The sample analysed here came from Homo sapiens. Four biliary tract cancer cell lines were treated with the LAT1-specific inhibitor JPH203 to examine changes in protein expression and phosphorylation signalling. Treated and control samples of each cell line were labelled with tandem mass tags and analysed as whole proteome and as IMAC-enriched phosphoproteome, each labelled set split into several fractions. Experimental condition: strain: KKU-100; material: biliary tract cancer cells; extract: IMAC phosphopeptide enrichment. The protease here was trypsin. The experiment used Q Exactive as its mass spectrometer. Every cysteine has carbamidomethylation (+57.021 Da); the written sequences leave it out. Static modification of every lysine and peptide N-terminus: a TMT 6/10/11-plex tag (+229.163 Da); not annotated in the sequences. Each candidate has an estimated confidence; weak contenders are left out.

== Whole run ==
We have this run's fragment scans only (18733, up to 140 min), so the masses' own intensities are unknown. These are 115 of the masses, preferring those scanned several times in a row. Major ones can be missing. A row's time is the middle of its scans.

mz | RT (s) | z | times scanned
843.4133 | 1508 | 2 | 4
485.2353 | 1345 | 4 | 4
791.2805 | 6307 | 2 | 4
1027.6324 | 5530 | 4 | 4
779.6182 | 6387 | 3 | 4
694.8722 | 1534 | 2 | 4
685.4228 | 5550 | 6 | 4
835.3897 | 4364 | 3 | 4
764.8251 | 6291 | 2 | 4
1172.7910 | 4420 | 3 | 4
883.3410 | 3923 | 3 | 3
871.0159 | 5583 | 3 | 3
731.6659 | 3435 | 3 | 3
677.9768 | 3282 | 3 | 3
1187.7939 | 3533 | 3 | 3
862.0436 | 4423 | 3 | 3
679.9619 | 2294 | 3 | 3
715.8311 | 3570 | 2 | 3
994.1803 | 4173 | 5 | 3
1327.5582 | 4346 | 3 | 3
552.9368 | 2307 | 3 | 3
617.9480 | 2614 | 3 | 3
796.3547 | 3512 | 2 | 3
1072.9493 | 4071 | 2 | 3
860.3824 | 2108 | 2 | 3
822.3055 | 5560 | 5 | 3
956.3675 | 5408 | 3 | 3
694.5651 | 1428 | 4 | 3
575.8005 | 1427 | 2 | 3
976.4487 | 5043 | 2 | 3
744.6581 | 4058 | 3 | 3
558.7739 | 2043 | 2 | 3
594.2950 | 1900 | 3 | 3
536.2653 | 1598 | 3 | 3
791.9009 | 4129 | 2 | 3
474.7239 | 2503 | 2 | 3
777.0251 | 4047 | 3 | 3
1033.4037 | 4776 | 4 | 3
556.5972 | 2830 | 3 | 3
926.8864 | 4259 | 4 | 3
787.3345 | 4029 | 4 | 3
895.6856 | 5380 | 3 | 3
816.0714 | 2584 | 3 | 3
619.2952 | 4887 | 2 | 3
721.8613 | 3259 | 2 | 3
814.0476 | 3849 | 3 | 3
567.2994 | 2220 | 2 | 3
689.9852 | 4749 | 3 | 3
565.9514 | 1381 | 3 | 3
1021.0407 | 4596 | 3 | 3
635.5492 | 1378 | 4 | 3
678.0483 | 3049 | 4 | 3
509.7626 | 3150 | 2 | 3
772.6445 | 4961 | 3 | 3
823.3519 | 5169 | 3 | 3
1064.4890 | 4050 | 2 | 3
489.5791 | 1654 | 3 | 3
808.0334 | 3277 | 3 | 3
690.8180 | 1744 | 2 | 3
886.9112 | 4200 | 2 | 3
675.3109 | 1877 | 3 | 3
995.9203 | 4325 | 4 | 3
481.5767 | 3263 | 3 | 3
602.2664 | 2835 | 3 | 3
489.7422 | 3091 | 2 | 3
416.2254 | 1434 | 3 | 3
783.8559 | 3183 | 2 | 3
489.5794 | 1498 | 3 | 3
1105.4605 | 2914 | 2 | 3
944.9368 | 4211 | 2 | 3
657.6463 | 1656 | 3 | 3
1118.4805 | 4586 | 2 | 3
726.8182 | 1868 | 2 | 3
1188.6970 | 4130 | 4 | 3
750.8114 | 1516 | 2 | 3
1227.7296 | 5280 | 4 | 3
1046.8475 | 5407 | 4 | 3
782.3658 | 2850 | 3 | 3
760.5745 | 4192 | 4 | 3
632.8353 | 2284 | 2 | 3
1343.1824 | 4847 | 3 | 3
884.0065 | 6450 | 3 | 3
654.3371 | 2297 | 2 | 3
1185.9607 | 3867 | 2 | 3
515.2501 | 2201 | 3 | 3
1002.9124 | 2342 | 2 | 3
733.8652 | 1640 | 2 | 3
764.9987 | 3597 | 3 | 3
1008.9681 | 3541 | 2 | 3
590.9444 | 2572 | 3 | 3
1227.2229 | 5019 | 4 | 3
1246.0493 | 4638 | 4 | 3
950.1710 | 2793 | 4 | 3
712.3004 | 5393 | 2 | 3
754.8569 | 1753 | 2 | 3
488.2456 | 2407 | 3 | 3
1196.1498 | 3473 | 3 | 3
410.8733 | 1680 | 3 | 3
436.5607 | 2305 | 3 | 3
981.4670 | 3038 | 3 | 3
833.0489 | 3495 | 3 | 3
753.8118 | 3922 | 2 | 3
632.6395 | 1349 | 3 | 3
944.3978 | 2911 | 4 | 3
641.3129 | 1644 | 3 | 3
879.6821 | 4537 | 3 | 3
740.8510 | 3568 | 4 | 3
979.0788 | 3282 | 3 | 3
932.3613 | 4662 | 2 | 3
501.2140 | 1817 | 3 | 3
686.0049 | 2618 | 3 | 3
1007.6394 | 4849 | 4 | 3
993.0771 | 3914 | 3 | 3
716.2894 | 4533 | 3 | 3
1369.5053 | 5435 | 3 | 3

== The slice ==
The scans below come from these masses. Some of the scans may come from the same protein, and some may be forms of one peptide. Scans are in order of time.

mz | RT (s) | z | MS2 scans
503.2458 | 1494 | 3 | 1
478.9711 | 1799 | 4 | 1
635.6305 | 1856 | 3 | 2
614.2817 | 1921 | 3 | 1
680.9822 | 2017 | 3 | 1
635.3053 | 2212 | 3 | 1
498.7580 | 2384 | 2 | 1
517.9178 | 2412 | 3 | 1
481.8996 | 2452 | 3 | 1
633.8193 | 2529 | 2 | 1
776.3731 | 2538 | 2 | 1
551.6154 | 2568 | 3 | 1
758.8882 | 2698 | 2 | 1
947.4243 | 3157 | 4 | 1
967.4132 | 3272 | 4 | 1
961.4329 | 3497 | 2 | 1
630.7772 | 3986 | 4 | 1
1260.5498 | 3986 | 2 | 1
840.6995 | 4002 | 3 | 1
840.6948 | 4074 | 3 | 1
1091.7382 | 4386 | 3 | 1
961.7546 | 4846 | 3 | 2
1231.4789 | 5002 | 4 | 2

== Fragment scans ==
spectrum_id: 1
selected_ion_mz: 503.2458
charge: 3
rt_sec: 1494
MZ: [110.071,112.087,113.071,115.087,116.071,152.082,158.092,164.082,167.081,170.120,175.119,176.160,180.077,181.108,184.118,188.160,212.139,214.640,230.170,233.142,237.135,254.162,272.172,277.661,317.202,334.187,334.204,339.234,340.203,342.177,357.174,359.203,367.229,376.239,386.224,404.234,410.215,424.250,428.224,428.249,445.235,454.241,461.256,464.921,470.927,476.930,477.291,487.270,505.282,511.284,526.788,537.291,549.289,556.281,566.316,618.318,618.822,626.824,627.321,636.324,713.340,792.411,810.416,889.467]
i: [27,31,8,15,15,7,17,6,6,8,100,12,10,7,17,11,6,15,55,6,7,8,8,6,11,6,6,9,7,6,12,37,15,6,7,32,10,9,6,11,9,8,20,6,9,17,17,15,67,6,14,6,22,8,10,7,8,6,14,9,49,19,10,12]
Fragment ions: 110.071 [immonium H]; 112.087 [immonium R-NH3]; 158.092 [y_1-NH3]; 175.119 [y_1]; 184.118 [b_1^2]; 214.640 [y_3^2]; 230.170 [cleaved tag]; 339.234 [a_1]; 357.174 [b_5^2]; 367.229 [b_1]; 424.250 [b_2]; 511.284 [b_3]; 618.318 [b_10-H3PO4^2]; 618.822 [b_10-H3PO4^2+i]; 713.340 [b_5]
Peptide candidates:
- HGSSDISS(+79.97)PRR (prob. 85%)
- HGSSDIS(+79.97)SPRR (prob. 10%)
Protein: BUD13 homolog (BUD13, Q9BRD0)

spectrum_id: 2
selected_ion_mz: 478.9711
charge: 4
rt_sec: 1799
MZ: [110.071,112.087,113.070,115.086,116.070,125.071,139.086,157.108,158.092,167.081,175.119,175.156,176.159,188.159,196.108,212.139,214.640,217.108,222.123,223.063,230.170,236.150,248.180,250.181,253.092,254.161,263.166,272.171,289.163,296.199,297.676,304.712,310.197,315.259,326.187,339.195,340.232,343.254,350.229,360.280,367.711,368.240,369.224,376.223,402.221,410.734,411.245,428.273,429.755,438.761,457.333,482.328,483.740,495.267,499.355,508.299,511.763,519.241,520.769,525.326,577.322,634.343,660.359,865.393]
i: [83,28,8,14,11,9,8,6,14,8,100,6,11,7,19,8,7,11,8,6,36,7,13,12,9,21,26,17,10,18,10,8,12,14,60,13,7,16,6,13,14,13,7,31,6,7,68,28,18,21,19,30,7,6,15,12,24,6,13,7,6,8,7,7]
Fragment ions: 110.071 [immonium H]; 112.087 [immonium R-NH3]; 157.108 [y_1-H2O]; 158.092 [y_1-NH3]; 175.119 [y_1]; 214.640 [y_3^2]; 230.170 [cleaved tag]; 250.181 [b_2^2]; 253.092 [int(HD)]; 254.161 [int(PR)]; 263.166 [y_4^2]; 297.676 [y_5-H3PO4^2]; 310.197 [b_3-NH3^2]; 315.259 [a_1]; 343.254 [b_1]; 367.711 [b_4-NH3^2]; 376.223 [b_4^2]; 410.734 [b_5-H3PO4^2]; 411.245 [y_3-NH3]; 428.273 [y_3]; 482.328 [b_2-NH3]; 499.355 [b_2]; 508.299 [y_4-NH3]; 511.763 [b_7-H3PO4^2]; 525.326 [y_4]
Peptide candidates:
- IRHDS(+79.97)SDTS(+79.97)PPRR (prob. 65%)
- IRHDSSDT(+79.97)S(+79.97)PPRR (prob. 20%)
- IRHDSS(+79.97)DTS(+79.97)PPRR (prob. 10%)
Protein: BUD13 homolog (BUD13, Q9BRD0)

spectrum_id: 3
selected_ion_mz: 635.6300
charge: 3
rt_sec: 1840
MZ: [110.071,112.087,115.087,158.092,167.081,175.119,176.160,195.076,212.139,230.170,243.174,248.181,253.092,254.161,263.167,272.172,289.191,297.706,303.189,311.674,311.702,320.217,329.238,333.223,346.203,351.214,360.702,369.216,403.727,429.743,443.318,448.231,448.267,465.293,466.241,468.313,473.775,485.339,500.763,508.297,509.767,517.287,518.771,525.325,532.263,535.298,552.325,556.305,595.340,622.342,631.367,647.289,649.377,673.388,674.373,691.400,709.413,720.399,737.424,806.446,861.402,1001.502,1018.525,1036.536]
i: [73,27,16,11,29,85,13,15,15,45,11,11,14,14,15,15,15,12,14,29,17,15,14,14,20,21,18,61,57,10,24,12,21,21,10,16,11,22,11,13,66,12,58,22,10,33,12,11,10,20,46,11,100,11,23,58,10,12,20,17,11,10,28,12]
Fragment ions: 110.071 [immonium H]; 112.087 [immonium R-NH3]; 158.092 [y_1-NH3]; 175.119 [y_1]; 230.170 [cleaved tag]; 243.174 [b_2^2]; 253.092 [int(HD)]; 254.161 [int(PR)]; 263.167 [y_4^2]; 303.189 [b_3-NH3^2]; 311.702 [b_3^2]; 329.238 [b_1]; 346.203 [y_6-H3PO4^2]; 351.214 [int(PPR)]; 360.702 [b_4-NH3^2]; 369.216 [b_4^2]; 403.727 [b_5-H3PO4^2]; 468.313 [b_2-NH3]; 485.339 [b_2]; 508.297 [y_4-NH3]; 509.767 [b_7-H3PO4^2]; 525.325 [y_4]; 691.400 [y_6-H3PO4]; 720.399 [b_4-NH3]; 737.424 [b_4]; 806.446 [b_5-H3PO4]; 1018.525 [b_7-H3PO4]
Peptide candidates:
- VRHDS(+79.97)PDPS(+79.97)PPRR (prob. 99%)
Protein: BUD13 homolog (BUD13, Q9BRD0)

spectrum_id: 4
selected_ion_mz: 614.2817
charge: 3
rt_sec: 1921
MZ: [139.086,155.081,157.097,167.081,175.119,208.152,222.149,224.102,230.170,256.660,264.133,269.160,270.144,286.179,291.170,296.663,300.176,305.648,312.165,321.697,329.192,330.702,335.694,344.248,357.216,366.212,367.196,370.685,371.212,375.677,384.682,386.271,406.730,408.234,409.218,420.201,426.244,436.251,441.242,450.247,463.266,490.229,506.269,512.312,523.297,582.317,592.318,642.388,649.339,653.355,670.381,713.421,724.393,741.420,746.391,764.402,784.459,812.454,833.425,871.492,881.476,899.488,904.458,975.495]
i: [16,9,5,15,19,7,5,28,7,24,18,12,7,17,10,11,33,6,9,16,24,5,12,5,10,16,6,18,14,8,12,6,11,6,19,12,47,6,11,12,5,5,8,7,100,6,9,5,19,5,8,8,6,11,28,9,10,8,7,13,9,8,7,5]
Fragment ions: 155.081 [int(PG)]; 175.119 [y_1]; 222.149 [b_2^2]; 230.170 [cleaved tag]; 256.660 [b_3-H3PO4^2]; 296.663 [y_6-H3PO4^2]; 300.176 [b_4-H3PO4^2]; 305.648 [b_3^2]; 312.165 [y_3-NH3]; 329.192 [y_3]; 335.694 [b_5-H3PO4^2]; 371.212 [b_6-H3PO4^2]; 375.677 [b_5-H2O^2]; 384.682 [b_5^2]; 386.271 [b_1]; 406.730 [b_7-H3PO4^2]; 408.234 [y_4-H2O]; 409.218 [y_4-NH3]; 420.201 [b_6^2]; 426.244 [y_4]; 450.247 [b_8-H3PO4^2]; 490.229 [b_8-H2O^2]; 506.269 [y_5-NH3]; 512.312 [b_3-H3PO4]; 523.297 [y_5]; 592.318 [y_6-H3PO4]; 649.339 [y_7-H3PO4]; 670.381 [b_5-H3PO4]; 741.420 [b_6-H3PO4]; 746.391 [y_8-H3PO4]; 812.454 [b_7-H3PO4]; 833.425 [y_9-H3PO4]; 899.488 [b_8-H3PO4]; 904.458 [y_10-H3PO4]; 975.495 [y_11-H3PO4]
Peptide candidates:
- RGS(+79.97)SAAASPGS(+79.97)PPPGR (prob. 98%)
Protein: Serine/threonine-protein kinase 32C (STK32C, Q86UX6)

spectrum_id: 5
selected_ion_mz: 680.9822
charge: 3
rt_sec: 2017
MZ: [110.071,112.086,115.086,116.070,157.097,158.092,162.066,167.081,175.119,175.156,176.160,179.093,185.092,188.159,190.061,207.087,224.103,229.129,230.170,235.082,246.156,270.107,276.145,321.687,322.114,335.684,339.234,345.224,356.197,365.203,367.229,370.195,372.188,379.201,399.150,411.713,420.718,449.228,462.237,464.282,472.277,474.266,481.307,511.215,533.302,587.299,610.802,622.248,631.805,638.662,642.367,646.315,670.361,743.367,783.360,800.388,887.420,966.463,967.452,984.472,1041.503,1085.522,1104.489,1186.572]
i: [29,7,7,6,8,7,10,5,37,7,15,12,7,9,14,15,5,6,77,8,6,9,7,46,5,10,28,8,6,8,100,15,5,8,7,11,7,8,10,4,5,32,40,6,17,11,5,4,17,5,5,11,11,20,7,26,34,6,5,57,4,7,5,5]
Fragment ions: 110.071 [immonium H]; 112.086 [immonium R-NH3]; 157.097 [int(PS-CO)]; 158.092 [y_1-NH3]; 167.081 [int(PS-H2O)]; 175.119 [y_1]; 185.092 [int(PS)]; 229.129 [y_2-NH3]; 230.170 [cleaved tag]; 246.156 [y_2]; 270.107 [int(PGD)]; 335.684 [b_4-H3PO4^2]; 339.234 [a_1]; 345.224 [y_3]; 367.229 [b_1]; 372.188 [y_7^2]; 379.201 [b_5-H3PO4^2]; 399.150 [int(PGDE)]; 464.282 [b_2]; 474.266 [y_4]; 511.215 [int(PSGPGD)]; 533.302 [b_3-H3PO4]; 646.315 [y_6]; 670.361 [b_4-H3PO4]; 743.367 [y_7]; 783.360 [y_8-NH3]; 800.388 [y_8]; 887.420 [y_9]; 966.463 [y_10-H2O]; 967.452 [y_10-NH3]; 984.472 [y_10]; 1085.522 [y_11]; 1186.572 [y_12]
Peptide candidates:
- HPS(+79.97)HSTTPSGPGDEVAR (prob. 95%)
Protein: Arfaptin-2 (ARFIP2, P53365)

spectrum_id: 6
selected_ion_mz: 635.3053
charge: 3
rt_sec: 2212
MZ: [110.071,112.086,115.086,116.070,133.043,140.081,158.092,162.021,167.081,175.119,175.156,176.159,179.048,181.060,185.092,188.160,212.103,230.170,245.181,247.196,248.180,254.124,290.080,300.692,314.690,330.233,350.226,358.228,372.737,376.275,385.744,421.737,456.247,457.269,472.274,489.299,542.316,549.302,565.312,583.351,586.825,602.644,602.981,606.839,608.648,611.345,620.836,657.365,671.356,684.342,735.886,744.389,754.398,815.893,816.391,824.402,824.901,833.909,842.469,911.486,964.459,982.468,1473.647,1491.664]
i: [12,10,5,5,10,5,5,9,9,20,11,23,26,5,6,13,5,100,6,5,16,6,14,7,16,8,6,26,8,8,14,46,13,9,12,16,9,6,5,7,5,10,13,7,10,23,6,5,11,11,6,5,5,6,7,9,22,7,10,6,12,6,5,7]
Fragment ions: 112.086 [immonium R-NH3]; 133.043 [immonium C(cam)]; 179.048 [y_1]; 230.170 [cleaved tag]; 290.080 [y_2-H2O]; 314.690 [b_3^2]; 330.233 [a_1]; 358.228 [b_1]; 421.737 [b_5^2]; 456.247 [b_6-H3PO4^2]; 472.274 [b_2]; 602.644 [parent-H3PO4^3]; 602.981 [parent-H3PO4^3+i]; 611.345 [b_3-NH3]; 842.469 [b_5]; 911.486 [b_6-H3PO4]; 964.459 [y_6-H3PO4]
Peptide candidates:
- QNRVDS(+79.97)KETEC (prob. 90%)
- QNRVDSKET(+79.97)EC (prob. 10%)
Protein: Disintegrin and metalloproteinase domain-containing protein 17 (ADAM17, P78536)

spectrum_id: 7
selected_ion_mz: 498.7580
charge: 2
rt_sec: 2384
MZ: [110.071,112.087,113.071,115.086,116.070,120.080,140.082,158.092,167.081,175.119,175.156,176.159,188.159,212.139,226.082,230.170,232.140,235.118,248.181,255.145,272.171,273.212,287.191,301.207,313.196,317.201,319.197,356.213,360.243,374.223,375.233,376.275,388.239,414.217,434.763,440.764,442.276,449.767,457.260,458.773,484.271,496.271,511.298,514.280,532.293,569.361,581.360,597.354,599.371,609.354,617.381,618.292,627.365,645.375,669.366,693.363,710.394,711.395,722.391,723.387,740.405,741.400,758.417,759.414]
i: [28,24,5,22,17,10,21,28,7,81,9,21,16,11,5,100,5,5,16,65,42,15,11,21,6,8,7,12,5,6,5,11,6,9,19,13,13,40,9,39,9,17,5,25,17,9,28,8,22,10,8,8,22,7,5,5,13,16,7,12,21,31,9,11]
Fragment ions: 112.087 [immonium R-NH3]; 158.092 [y_1-NH3]; 175.119 [y_1]; 230.170 [cleaved tag]; 255.145 [y_2-NH3]; 272.171 [y_2]; 273.212 [a_1]; 301.207 [b_1]; 360.243 [a_2]; 388.239 [b_2]; 442.276 [y_4]; 449.767 [parent-H3PO4^2]; 457.260 [b_3-H3PO4]; 511.298 [y_5-H3PO4]; 514.280 [b_4-H3PO4]; 627.365 [b_5-H3PO4]
Peptide candidates:
- ASS(+79.97)GLPR (prob. 99%)
Protein: Stomatin-like protein 2, mitochondrial (STOML2, Q9UJZ1)

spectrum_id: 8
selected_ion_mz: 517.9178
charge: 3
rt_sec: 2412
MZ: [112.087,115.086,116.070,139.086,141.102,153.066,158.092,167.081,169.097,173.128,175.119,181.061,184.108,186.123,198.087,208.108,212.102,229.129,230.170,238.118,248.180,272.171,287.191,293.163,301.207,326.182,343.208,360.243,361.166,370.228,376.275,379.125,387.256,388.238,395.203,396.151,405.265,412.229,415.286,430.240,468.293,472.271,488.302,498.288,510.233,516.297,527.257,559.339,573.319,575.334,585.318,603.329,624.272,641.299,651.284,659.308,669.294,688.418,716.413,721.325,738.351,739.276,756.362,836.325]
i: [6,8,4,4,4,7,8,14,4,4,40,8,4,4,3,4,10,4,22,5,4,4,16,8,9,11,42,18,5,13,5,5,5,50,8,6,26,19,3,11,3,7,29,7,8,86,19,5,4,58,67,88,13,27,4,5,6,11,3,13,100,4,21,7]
Fragment ions: 112.087 [immonium R-NH3]; 141.102 [int(PA-CO)]; 158.092 [y_1-NH3]; 169.097 [int(PA)]; 175.119 [y_1]; 184.108 [int(PN-CO)]; 212.102 [int(PN)]; 229.129 [y_2-NH3]; 230.170 [cleaved tag]; 287.191 [b_1]; 326.182 [y_3-NH3]; 343.208 [y_3]; 360.243 [a_2]; 370.228 [b_2-H2O]; 388.238 [b_2]; 412.229 [y_4-H3PO4]; 488.302 [a_3]; 498.288 [b_3-H2O]; 516.297 [b_3]; 527.257 [y_5-H3PO4]; 575.334 [a_4]; 585.318 [b_4-H2O]; 603.329 [b_4]; 624.272 [y_11-H2O^2]; 641.299 [y_6-H3PO4]; 688.418 [a_5]; 716.413 [b_5]; 738.351 [y_7-H3PO4]; 739.276 [y_6]; 836.325 [y_7]
Peptide candidates:
- GTQSIPNDS(+79.97)PAR (prob. 99%)
Protein: Coordinator of PRMT5 and differentiation stimulator (COPRS, Q9NQ92)

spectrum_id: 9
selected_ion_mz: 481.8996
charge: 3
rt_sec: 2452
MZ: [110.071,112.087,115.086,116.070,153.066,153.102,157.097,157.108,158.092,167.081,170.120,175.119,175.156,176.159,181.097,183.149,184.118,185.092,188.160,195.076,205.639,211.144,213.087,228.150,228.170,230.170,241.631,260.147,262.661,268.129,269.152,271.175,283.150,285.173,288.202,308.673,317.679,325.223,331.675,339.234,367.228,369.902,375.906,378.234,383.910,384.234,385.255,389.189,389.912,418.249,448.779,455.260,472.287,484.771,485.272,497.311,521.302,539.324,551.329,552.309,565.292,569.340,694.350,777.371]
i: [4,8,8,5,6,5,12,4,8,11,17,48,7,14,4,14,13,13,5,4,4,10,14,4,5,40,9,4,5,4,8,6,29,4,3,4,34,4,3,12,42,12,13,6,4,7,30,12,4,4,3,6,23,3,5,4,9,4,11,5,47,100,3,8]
Fragment ions: 110.071 [immonium H]; 112.087 [immonium R-NH3]; 157.097 [int(PS-CO)]; 157.108 [y_1-H2O]; 158.092 [y_1-NH3]; 167.081 [int(PS-H2O)]; 175.119 [y_1]; 183.149 [int(PL-CO)]; 184.118 [b_1^2]; 185.092 [int(PS)]; 211.144 [int(PL)]; 213.087 [int(PD)]; 230.170 [cleaved tag]; 241.631 [b_2^2]; 271.175 [y_2-NH3]; 283.150 [b_3-H3PO4^2]; 285.173 [y_5^2]; 288.202 [y_2]; 331.675 [b_4-H3PO4^2]; 339.234 [a_1]; 367.228 [b_1]; 385.255 [y_3]; 389.189 [b_5-H3PO4^2]; 455.260 [y_4-NH3]; 472.287 [y_4]; 551.329 [y_5-H2O]; 552.309 [y_5-NH3]; 565.292 [b_3-H3PO4]; 569.340 [y_5]; 777.371 [b_5-H3PO4]
Peptide candidates:
- HDT(+79.97)PDPSPLR (prob. 99%)
Protein: BUD13 homolog (BUD13, Q9BRD0)

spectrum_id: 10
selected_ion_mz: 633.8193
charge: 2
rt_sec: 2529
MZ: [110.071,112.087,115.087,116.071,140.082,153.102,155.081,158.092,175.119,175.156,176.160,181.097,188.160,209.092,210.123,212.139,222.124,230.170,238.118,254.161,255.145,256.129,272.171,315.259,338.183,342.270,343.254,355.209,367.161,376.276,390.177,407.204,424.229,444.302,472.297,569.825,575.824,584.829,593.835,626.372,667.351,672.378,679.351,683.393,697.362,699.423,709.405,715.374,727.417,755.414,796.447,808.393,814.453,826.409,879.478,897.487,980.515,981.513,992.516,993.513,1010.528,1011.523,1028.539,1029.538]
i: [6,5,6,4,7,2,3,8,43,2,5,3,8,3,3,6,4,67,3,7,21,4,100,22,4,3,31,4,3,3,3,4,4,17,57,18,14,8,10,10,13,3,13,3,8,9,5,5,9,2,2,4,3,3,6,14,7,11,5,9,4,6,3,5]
Fragment ions: 112.087 [immonium R-NH3]; 155.081 [int(PG)]; 158.092 [y_1-NH3]; 175.119 [y_1]; 230.170 [cleaved tag]; 238.118 [int(PGT-H2O)]; 254.161 [y_2-H2O]; 255.145 [y_2-NH3]; 256.129 [int(PGT)]; 272.171 [y_2]; 315.259 [a_1]; 343.254 [b_1]; 355.209 [y_3-H3PO4]; 444.302 [a_2]; 472.297 [b_2]; 584.829 [parent-H3PO4^2]; 626.372 [b_4]; 697.362 [y_7-H3PO4]; 699.423 [a_5]; 709.405 [b_5-H2O]; 727.417 [b_5]; 796.447 [b_6-H2O]; 814.453 [b_6]; 826.409 [y_8-H3PO4]; 897.487 [b_7-H3PO4]
Peptide candidates:
- IEPGTST(+79.97)PR (prob. 99%)
Protein: Ras-specific guanine nucleotide-releasing factor RalGPS2 (RALGPS2, Q86X27)

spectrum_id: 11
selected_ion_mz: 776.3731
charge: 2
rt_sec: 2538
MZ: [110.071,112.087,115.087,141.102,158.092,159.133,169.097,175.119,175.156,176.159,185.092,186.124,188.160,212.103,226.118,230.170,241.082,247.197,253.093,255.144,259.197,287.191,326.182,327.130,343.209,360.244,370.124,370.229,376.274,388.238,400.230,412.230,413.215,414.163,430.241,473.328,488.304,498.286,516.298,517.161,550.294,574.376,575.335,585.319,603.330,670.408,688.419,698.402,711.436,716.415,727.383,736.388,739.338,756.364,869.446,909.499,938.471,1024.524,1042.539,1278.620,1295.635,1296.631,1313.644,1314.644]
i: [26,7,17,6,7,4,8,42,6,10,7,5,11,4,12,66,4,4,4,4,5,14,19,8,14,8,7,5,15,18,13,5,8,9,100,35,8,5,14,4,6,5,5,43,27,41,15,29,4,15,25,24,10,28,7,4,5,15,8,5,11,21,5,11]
The same neutral mass as scan 8, in a different charge state, but 2 min later. A modification may sit on another residue here, which would move the fragments between the two sites. Recurring here: scan 8's b_1, b_2, b_3, y_1 and y_3.
Fragment ions: 112.087 [immonium R-NH3]; 141.102 [int(PA-CO)]; 158.092 [y_1-NH3]; 169.097 [int(PA)]; 175.119 [y_1]; 185.092 [int(SP)]; 212.103 [int(PN)]; 230.170 [cleaved tag]; 259.197 [a_1]; 287.191 [b_1]; 326.182 [y_3-NH3]; 327.130 [int(PND)]; 343.209 [y_3]; 360.244 [a_2]; 370.229 [b_2-H2O]; 388.238 [b_2]; 412.230 [y_4-H2O]; 413.215 [y_4-NH3]; 414.163 [int(PNDS)]; 430.241 [y_4]; 488.304 [a_3]; 498.286 [b_3-H2O]; 516.298 [b_3]; 585.319 [b_4-H3PO4]; 698.402 [b_5-H3PO4]; 727.383 [parent-H3PO4^2]; 739.338 [y_7-NH3]; 756.364 [y_7]; 869.446 [y_8]; 909.499 [b_7-H3PO4]; 938.471 [y_9-H3PO4]; 1024.524 [b_8-H3PO4]
Peptide candidates:
- GTQS(+79.97)IPNDSPAR (prob. 99%)
Protein: Coordinator of PRMT5 and differentiation stimulator (COPRS, Q9NQ92)

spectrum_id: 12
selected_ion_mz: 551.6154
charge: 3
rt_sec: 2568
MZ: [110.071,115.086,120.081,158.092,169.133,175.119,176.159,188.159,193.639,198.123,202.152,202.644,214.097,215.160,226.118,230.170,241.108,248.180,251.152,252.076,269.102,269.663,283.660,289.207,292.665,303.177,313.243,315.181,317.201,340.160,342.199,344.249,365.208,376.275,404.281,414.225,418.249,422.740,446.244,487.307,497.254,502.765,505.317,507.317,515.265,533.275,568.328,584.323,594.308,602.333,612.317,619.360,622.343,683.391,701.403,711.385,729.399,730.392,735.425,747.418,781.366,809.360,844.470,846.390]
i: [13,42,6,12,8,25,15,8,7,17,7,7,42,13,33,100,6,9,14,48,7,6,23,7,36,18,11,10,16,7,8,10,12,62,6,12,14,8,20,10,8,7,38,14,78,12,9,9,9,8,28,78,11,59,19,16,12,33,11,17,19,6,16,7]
Fragment ions: 230.170 [cleaved tag]; 289.207 [a_1]; 317.201 [b_1]; 340.160 [int(PQN)]; 365.208 [y_4-H2O^2]; 376.275 [y_1]; 414.225 [y_5-NH3^2]; 418.249 [a_2]; 422.740 [y_5^2]; 446.244 [b_2]; 487.307 [y_2-H2O]; 505.317 [y_2]; 515.265 [b_3-H3PO4]; 602.333 [y_3-NH3]; 612.317 [b_4-H3PO4]; 619.360 [y_3]; 711.385 [b_5-H3PO4]; 730.392 [y_4-NH3]; 747.418 [y_4]; 781.366 [a_5]; 809.360 [b_5]; 844.470 [y_5]
Peptide candidates:
- SES(+79.97)PVPQNEK (prob. 99%)
Protein: Bromodomain adjacent to zinc finger domain protein 2B (BAZ2B, Q9UIF8)

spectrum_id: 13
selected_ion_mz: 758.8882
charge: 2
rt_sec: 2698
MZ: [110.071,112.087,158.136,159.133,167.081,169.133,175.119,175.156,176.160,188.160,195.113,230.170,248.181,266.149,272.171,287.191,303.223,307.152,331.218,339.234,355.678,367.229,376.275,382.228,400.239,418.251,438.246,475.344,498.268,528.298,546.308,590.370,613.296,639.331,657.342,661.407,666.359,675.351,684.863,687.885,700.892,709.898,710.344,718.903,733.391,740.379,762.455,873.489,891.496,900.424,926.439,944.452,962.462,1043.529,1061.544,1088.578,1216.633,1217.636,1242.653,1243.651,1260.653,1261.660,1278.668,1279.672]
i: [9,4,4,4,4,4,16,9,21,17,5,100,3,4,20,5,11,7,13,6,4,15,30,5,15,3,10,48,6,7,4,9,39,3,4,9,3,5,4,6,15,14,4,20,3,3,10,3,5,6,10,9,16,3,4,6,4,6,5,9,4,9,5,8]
Fragment ions: 230.170 [cleaved tag]; 303.223 [a_1]; 331.218 [b_1]; 376.275 [y_1]; 400.239 [b_2-H3PO4]; 475.344 [y_2]; 528.298 [b_3-H3PO4]; 590.370 [y_3]; 657.342 [b_4-H3PO4]; 661.407 [y_4]; 709.898 [parent-H3PO4^2]; 762.455 [y_5]; 873.489 [y_6-H2O]; 891.496 [y_6]; 944.452 [b_7-H3PO4]; 1043.529 [b_8-H3PO4]; 1088.578 [y_8-H3PO4]
Peptide candidates:
- TS(+79.97)QETADVK (prob. 75%)
- TSQET(+79.97)ADVK (prob. 25%)
Protein: Nuclear pore complex protein Nup93 (NUP93, Q8N1F7)

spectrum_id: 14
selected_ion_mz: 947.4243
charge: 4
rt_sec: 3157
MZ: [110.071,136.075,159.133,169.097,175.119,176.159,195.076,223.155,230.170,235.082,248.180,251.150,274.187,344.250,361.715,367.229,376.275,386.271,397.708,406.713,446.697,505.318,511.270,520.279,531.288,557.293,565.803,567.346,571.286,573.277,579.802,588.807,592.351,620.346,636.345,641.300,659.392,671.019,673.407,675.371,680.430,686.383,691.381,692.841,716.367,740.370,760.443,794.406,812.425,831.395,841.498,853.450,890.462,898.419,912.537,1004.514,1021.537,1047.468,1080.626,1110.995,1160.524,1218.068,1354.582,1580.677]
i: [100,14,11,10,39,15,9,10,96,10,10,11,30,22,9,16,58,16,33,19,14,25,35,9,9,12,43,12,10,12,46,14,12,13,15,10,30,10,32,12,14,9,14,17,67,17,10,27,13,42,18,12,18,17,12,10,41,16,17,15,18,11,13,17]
Fragment ions: 110.071 [immonium H]; 136.075 [immonium Y]; 175.119 [y_1]; 223.155 [int(HL-CO)]; 230.170 [cleaved tag]; 251.150 [int(HL)]; 274.187 [y_2]; 386.271 [b_1]; 397.708 [b_5-H3PO4^2]; 446.697 [b_5^2]; 505.318 [b_2-H2O]; 511.270 [b_7-H3PO4^2]; 531.288 [y_4]; 579.802 [b_8-H3PO4^2]; 592.351 [b_3-H3PO4]; 636.345 [b_9-H3PO4^2]; 716.367 [y_6]; 794.406 [b_5-H3PO4]; 831.395 [y_7]; 1021.537 [b_7-H3PO4]; 1047.468 [y_9]; 1110.995 [y_20-H3PO4^2]; 1160.524 [y_21-H3PO4^2]; 1354.582 [y_12]; 1580.677 [y_14]
Peptide candidates:
- RHS(+79.97)SDINHLVTQGRES(+79.97)PEGSYTDDANQEVR (prob. 70%)
- RHSS(+79.97)DINHLVTQGRES(+79.97)PEGSYTDDANQEVR (prob. 20%)
- RHS(+79.97)SDINHLVT(+79.97)QGRESPEGSYTDDANQEVR (prob. 5%)
Protein: Formin-binding protein 1-like (FNBP1L, Q5T0N5)

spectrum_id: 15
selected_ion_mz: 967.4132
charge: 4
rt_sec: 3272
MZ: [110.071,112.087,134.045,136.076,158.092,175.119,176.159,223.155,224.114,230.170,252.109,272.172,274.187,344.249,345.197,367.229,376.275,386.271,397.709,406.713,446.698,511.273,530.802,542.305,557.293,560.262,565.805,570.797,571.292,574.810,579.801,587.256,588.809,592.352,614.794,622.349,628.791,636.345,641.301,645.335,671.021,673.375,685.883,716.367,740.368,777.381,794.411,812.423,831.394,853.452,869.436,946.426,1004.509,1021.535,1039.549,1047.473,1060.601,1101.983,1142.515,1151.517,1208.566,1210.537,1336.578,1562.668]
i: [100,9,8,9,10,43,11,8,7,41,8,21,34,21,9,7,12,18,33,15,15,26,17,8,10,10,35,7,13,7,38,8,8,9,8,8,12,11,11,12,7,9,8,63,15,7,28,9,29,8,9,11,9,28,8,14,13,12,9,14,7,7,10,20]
Fragment ions: 110.071 [immonium H]; 112.087 [immonium R-NH3]; 136.076 [immonium Y]; 158.092 [y_1-NH3]; 175.119 [y_1]; 224.114 [int(NH-CO)]; 230.170 [cleaved tag]; 252.109 [int(NH)]; 274.187 [y_2]; 386.271 [b_1]; 397.709 [b_5-H3PO4^2]; 446.698 [b_5^2]; 511.273 [b_7-H3PO4^2]; 560.262 [b_7^2]; 579.801 [b_8-H3PO4^2]; 592.352 [b_3-H3PO4]; 628.791 [b_8^2]; 636.345 [b_9-H3PO4^2]; 645.335 [y_5]; 685.883 [b_10-H3PO4^2]; 716.367 [y_6]; 794.411 [b_5-H3PO4]; 831.394 [y_7]; 946.426 [y_8]; 1021.535 [b_7-H3PO4]; 1047.473 [y_9]; 1210.537 [y_10]; 1336.578 [y_12-H3PO4]; 1562.668 [y_14-H3PO4]
Peptide candidates:
- RHS(+79.97)SDINHLVTQGRES(+79.97)PEGS(+79.97)YTDDANQEVR (prob. 65%)
- RHSS(+79.97)DINHLVTQGRES(+79.97)PEGS(+79.97)YTDDANQEVR (prob. 20%)
- RHS(+79.97)SDINHLVT(+79.97)QGRESPEGS(+79.97)YTDDANQEVR (prob. 5%)
Protein: Formin-binding protein 1-like (FNBP1L, Q5T0N5)

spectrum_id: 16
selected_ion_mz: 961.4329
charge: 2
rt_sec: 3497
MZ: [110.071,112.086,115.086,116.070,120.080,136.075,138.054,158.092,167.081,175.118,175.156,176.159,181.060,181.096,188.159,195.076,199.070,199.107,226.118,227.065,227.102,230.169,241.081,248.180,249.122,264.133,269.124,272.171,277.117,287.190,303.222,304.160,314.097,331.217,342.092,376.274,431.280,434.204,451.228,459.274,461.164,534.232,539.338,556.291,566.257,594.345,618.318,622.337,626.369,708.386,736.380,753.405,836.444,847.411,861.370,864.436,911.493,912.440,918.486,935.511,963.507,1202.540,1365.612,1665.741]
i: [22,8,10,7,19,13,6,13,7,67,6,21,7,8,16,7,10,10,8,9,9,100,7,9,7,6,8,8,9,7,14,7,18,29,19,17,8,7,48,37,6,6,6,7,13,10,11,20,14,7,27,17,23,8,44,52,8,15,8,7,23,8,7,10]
Fragment ions: 112.086 [immonium R-NH3]; 120.080 [immonium F]; 136.075 [immonium Y]; 158.092 [y_1-NH3]; 175.118 [y_1]; 230.169 [cleaved tag]; 249.122 [int(FE-CO)]; 277.117 [int(FE)]; 303.222 [a_1]; 304.160 [y_2]; 331.217 [b_1]; 431.280 [a_2]; 434.204 [y_3-NH3]; 451.228 [y_3]; 459.274 [b_2]; 534.232 [int(QYNQ)]; 566.257 [y_4]; 594.345 [a_3]; 622.337 [b_3]; 708.386 [a_4]; 736.380 [b_4]; 836.444 [a_5]; 847.411 [b_5-NH3]; 861.370 [y_7-H3PO4]; 864.436 [b_5]; 912.440 [parent-H3PO4^2]; 935.511 [a_6]; 963.507 [b_6]; 1202.540 [y_10-H3PO4]; 1365.612 [y_11-H3PO4]
Peptide candidates:
- TQYNQVPS(+79.97)EDFER (prob. 99%)
Protein: Coxsackievirus and adenovirus receptor (CXADR, P78310)

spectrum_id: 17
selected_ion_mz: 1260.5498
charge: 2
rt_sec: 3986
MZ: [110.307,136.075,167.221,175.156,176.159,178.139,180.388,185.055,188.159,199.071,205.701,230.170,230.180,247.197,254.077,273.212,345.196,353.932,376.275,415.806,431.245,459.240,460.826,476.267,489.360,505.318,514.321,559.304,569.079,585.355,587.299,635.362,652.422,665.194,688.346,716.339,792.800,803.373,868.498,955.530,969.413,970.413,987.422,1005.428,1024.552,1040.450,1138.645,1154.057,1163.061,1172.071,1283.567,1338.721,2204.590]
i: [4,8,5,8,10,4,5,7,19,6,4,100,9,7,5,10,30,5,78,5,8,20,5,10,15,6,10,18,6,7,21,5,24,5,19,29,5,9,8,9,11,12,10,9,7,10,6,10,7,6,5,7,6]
Fragment ions: 136.075 [immonium Y]; 230.170 [cleaved tag]; 345.196 [b_1]; 376.275 [y_1]; 431.245 [a_2]; 459.240 [b_2]; 489.360 [y_2]; 559.304 [a_3]; 587.299 [b_3]; 652.422 [y_3]; 688.346 [a_4]; 716.339 [b_4]; 803.373 [b_5]; 868.498 [y_5]; 955.530 [y_6]; 987.422 [b_7-H3PO4]; 1024.552 [y_7-H3PO4]
Peptide candidates:
- DNQESS(+79.97)DAELS(+79.97)SSEYIK (prob. 90%)
Protein: Chromosome alignment-maintaining phosphoprotein 1 (CHAMP1, Q96JM3)

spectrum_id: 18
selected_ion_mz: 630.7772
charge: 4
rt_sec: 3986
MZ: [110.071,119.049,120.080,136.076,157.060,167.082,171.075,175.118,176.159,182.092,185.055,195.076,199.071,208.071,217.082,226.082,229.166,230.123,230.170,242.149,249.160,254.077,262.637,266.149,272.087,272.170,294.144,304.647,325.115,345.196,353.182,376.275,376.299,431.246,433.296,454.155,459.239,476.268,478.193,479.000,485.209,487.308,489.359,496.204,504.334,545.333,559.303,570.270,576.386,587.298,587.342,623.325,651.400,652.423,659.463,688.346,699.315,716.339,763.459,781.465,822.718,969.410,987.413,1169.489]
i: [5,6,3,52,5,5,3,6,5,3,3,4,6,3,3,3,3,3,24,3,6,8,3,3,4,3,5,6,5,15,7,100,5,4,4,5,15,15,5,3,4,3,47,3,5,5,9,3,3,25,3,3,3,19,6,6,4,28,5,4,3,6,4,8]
Fragment ions: 136.076 [immonium Y]; 199.071 [int(ES-H2O)]; 217.082 [int(ES)]; 230.170 [cleaved tag]; 345.196 [b_1]; 376.275 [y_1]; 431.246 [a_2]; 459.239 [b_2]; 489.359 [y_2]; 559.303 [a_3]; 570.270 [b_3-NH3]; 587.298 [b_3]; 652.423 [y_3]; 688.346 [a_4]; 699.315 [b_4-NH3]; 716.339 [b_4]; 763.459 [y_4-H2O]; 781.465 [y_4]; 987.413 [b_7-H3PO4]
Peptide candidates:
- DNQESS(+79.97)DAELS(+79.97)SSEYIK (prob. 20%)
- DNQES(+79.97)SDAELS(+79.97)SSEYIK (prob. 15%)
- DNQESS(+79.97)DAELSS(+79.97)SEYIK (prob. 10%)
- DNQES(+79.97)SDAELSS(+79.97)SEYIK (prob. 10%)
Protein: Chromosome alignment-maintaining phosphoprotein 1 (CHAMP1, Q96JM3), if the peptide is right

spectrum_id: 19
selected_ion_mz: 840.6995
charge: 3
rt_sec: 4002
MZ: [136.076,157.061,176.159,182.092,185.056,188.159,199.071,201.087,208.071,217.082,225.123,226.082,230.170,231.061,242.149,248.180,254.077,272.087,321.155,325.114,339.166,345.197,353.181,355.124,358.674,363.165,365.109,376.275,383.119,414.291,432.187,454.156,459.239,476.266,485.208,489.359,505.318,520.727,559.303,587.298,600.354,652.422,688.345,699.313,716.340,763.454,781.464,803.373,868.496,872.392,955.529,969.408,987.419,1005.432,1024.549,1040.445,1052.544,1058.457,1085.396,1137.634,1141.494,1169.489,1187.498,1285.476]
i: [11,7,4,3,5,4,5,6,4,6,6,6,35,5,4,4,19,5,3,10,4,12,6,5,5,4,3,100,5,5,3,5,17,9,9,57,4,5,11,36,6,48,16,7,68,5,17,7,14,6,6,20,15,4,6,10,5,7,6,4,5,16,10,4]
Same neutral mass as scan 17, at another charge and at about the same time. Shared peaks include scan 17's b_3, b_4, b_5, y_1, y_2, y_3, y_5 and y_6.
Fragment ions: 136.076 [immonium Y]; 199.071 [int(ES-H2O)]; 201.087 [int(AE)]; 217.082 [int(ES)]; 230.170 [cleaved tag]; 345.197 [b_1]; 376.275 [y_1]; 459.239 [b_2]; 489.359 [y_2]; 559.303 [a_3]; 587.298 [b_3]; 652.422 [y_3]; 688.345 [a_4]; 699.313 [b_4-NH3]; 716.340 [b_4]; 763.454 [y_4-H2O]; 781.464 [y_4]; 803.373 [b_5]; 868.496 [y_5]; 872.392 [b_6-H3PO4]; 955.529 [y_6]; 987.419 [b_7-H3PO4]; 1024.549 [y_7-H3PO4]; 1058.457 [b_8-H3PO4]; 1085.396 [b_7]; 1137.634 [y_8-H3PO4]; 1187.498 [b_9-H3PO4]; 1285.476 [b_9]
Peptide candidates:
- DNQESS(+79.97)DAELS(+79.97)SSEYIK (prob. 95%)
Protein: Chromosome alignment-maintaining phosphoprotein 1 (CHAMP1, Q96JM3)

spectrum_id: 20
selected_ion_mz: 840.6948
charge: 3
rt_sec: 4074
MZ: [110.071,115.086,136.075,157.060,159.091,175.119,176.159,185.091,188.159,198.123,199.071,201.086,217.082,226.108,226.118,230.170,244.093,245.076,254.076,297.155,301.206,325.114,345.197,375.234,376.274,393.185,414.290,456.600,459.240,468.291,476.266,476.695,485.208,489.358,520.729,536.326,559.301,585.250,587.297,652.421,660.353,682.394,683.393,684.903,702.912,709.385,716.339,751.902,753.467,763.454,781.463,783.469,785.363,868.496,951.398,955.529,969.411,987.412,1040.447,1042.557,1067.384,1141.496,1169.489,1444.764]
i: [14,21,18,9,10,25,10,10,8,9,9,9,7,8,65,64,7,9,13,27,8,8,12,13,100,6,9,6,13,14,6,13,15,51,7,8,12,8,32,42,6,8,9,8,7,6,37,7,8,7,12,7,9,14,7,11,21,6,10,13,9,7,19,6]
Same precursor as scan 19. A modification may sit on another residue here, which would move the fragments between the two sites. Shared peaks include scan 19's b_3, b_4, y_1, y_2, y_3, y_4, y_5 and y_6.
Fragment ions: 136.075 [immonium Y]; 230.170 [cleaved tag]; 345.197 [b_1]; 376.274 [y_1]; 459.240 [b_2]; 489.358 [y_2]; 559.301 [a_3]; 587.297 [b_3]; 652.421 [y_3]; 716.339 [b_4]; 763.454 [y_4-H2O]; 781.463 [y_4]; 785.363 [b_5-H3PO4]; 868.496 [y_5]; 955.529 [y_6]; 1042.557 [y_7]; 1067.384 [b_7-H3PO4]
Peptide candidates:
- DNQES(+79.97)S(+79.97)DAELSSSEYIK (prob. 85%)
Protein: Chromosome alignment-maintaining phosphoprotein 1 (CHAMP1, Q96JM3)

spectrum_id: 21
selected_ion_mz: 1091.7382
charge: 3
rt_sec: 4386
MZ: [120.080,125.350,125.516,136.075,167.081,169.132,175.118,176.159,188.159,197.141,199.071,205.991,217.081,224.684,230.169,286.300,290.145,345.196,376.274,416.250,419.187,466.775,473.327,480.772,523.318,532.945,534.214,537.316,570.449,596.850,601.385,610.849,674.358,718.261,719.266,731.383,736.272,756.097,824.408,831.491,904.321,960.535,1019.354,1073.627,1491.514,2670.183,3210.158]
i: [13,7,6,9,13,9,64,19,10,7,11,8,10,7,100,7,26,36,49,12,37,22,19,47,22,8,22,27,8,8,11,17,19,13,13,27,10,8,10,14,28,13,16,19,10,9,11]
Fragment ions: 120.080 [immonium F]; 175.118 [y_1]; 230.169 [cleaved tag]; 290.145 [y_2]; 345.196 [b_1]; 416.250 [b_3^2]; 419.187 [y_3]; 480.772 [b_4^2]; 534.214 [y_4]; 537.316 [b_5^2]; 610.849 [b_6^2]; 718.261 [y_6-H3PO4]; 731.383 [b_9-H3PO4^2]; 824.408 [b_11-H3PO4^2]; 831.491 [b_3]; 904.321 [y_8-H3PO4]; 960.535 [b_4]; 1019.354 [y_9-H3PO4]; 1073.627 [b_5]
Peptide candidates:
- DKEEIFGS(+79.97)DADS(+79.97)EDDADS(+79.97)DDEDR (prob. 95%)
Protein: RNA polymerase II-associated factor 1 homolog (PAF1, Q8N7H5)

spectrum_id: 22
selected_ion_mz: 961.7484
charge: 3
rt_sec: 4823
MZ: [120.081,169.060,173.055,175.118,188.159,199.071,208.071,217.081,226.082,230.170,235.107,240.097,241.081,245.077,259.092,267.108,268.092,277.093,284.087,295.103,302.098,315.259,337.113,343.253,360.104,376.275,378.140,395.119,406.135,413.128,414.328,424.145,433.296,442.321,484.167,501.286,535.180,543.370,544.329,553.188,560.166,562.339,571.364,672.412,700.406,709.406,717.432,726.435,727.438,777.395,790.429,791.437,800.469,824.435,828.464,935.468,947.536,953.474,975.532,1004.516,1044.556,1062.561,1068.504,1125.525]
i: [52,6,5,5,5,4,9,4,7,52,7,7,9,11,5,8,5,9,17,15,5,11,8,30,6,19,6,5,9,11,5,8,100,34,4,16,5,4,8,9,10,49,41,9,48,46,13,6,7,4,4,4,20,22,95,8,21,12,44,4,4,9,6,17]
Fragment ions: 230.170 [cleaved tag]; 284.087 [int(DEG-H2O)]; 302.098 [int(DEG)]; 315.259 [a_1]; 343.253 [b_1]; 360.104 [int(DED)]; 376.275 [y_1]; 433.296 [y_2]; 544.329 [y_3-H2O]; 562.339 [y_3]
Peptide candidates:
- LPALS(+79.97)HSEGEEDEDEEEDEGK as its M+1 isotope (prob. 55%)
Protein: Peregrin (BRPF1, P55201), if the peptide is right

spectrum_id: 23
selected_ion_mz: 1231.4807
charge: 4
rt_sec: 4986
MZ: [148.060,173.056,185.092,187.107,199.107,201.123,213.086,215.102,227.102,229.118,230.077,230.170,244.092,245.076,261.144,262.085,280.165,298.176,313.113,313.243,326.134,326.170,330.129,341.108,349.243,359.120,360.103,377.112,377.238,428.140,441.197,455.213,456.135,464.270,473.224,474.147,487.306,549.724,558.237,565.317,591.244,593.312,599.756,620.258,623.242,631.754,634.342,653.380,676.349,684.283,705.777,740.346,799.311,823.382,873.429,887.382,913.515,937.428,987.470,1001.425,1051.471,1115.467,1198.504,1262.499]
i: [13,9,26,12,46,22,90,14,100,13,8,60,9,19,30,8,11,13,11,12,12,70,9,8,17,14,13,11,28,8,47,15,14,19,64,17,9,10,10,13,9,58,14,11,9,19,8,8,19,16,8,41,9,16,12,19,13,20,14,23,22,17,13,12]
Fragment ions: nothing assigned
Peptide candidates: unidentified

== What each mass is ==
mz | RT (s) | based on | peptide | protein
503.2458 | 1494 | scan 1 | HGSSDISS(+79.97)PRR (site uncertain) | BUD13
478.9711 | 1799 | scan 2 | IRHDS(+79.97)SDTS(+79.97)PPRR (site uncertain) | BUD13
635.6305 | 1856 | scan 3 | VRHDS(+79.97)PDPS(+79.97)PPRR | BUD13
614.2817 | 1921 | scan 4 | RGS(+79.97)SAAASPGS(+79.97)PPPGR | STK32C
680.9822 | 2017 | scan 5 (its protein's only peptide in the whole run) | HPS(+79.97)HSTTPSGPGDEVAR | ARFIP2 (rests on one peptide)
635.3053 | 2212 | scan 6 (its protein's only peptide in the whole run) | QNRVDS(+79.97)KETEC (site uncertain) | ADAM17 (rests on one peptide)
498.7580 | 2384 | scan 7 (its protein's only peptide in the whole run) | ASS(+79.97)GLPR | STOML2 (rests on one peptide)
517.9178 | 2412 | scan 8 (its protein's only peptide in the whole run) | GTQSIPNDS(+79.97)PAR | COPRS (rests on one peptide)
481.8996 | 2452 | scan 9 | HDT(+79.97)PDPSPLR | BUD13
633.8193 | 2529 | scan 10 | IEPGTST(+79.97)PR | RALGPS2
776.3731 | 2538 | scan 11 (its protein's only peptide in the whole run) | GTQS(+79.97)IPNDSPAR | COPRS (rests on one peptide)
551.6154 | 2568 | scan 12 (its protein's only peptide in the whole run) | SES(+79.97)PVPQNEK | BAZ2B (rests on one peptide)
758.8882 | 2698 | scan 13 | TS(+79.97)QETADVK (site uncertain) | NUP93
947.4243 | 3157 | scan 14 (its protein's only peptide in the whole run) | RHS(+79.97)SDINHLVTQGRES(+79.97)PEGSYTDDANQEVR (site uncertain) | FNBP1L (rests on one peptide)
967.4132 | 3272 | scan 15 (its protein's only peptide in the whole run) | RHS(+79.97)SDINHLVTQGRES(+79.97)PEGS(+79.97)YTDDANQEVR (site uncertain) | FNBP1L (rests on one peptide)
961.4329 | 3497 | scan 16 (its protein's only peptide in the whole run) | TQYNQVPS(+79.97)EDFER | CXADR (rests on one peptide)
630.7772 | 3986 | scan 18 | DNQESS(+79.97)DAELS(+79.97)SSEYIK (only a guess) | CHAMP1, if the peptide is right
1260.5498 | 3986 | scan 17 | DNQESS(+79.97)DAELS(+79.97)SSEYIK | CHAMP1
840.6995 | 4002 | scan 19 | DNQESS(+79.97)DAELS(+79.97)SSEYIK | CHAMP1
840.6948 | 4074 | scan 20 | DNQES(+79.97)S(+79.97)DAELSSSEYIK | CHAMP1
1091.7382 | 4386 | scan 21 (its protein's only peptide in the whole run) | DKEEIFGS(+79.97)DADS(+79.97)EDDADS(+79.97)DDEDR | PAF1 (rests on one peptide)
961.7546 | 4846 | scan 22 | LPALS(+79.97)HSEGEEDEDEEEDEGK as its M+1 isotope (uncertain) | BRPF1, if the peptide is right
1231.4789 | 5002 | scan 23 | unlabelled | -

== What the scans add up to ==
- Scans 1, 2, 3 and 9: 4 peptides of BUD13 homolog (BUD13, Q9BRD0). These scans cover residues 157-166, 180-192, 218-230 and 233-243 of its 619 residues.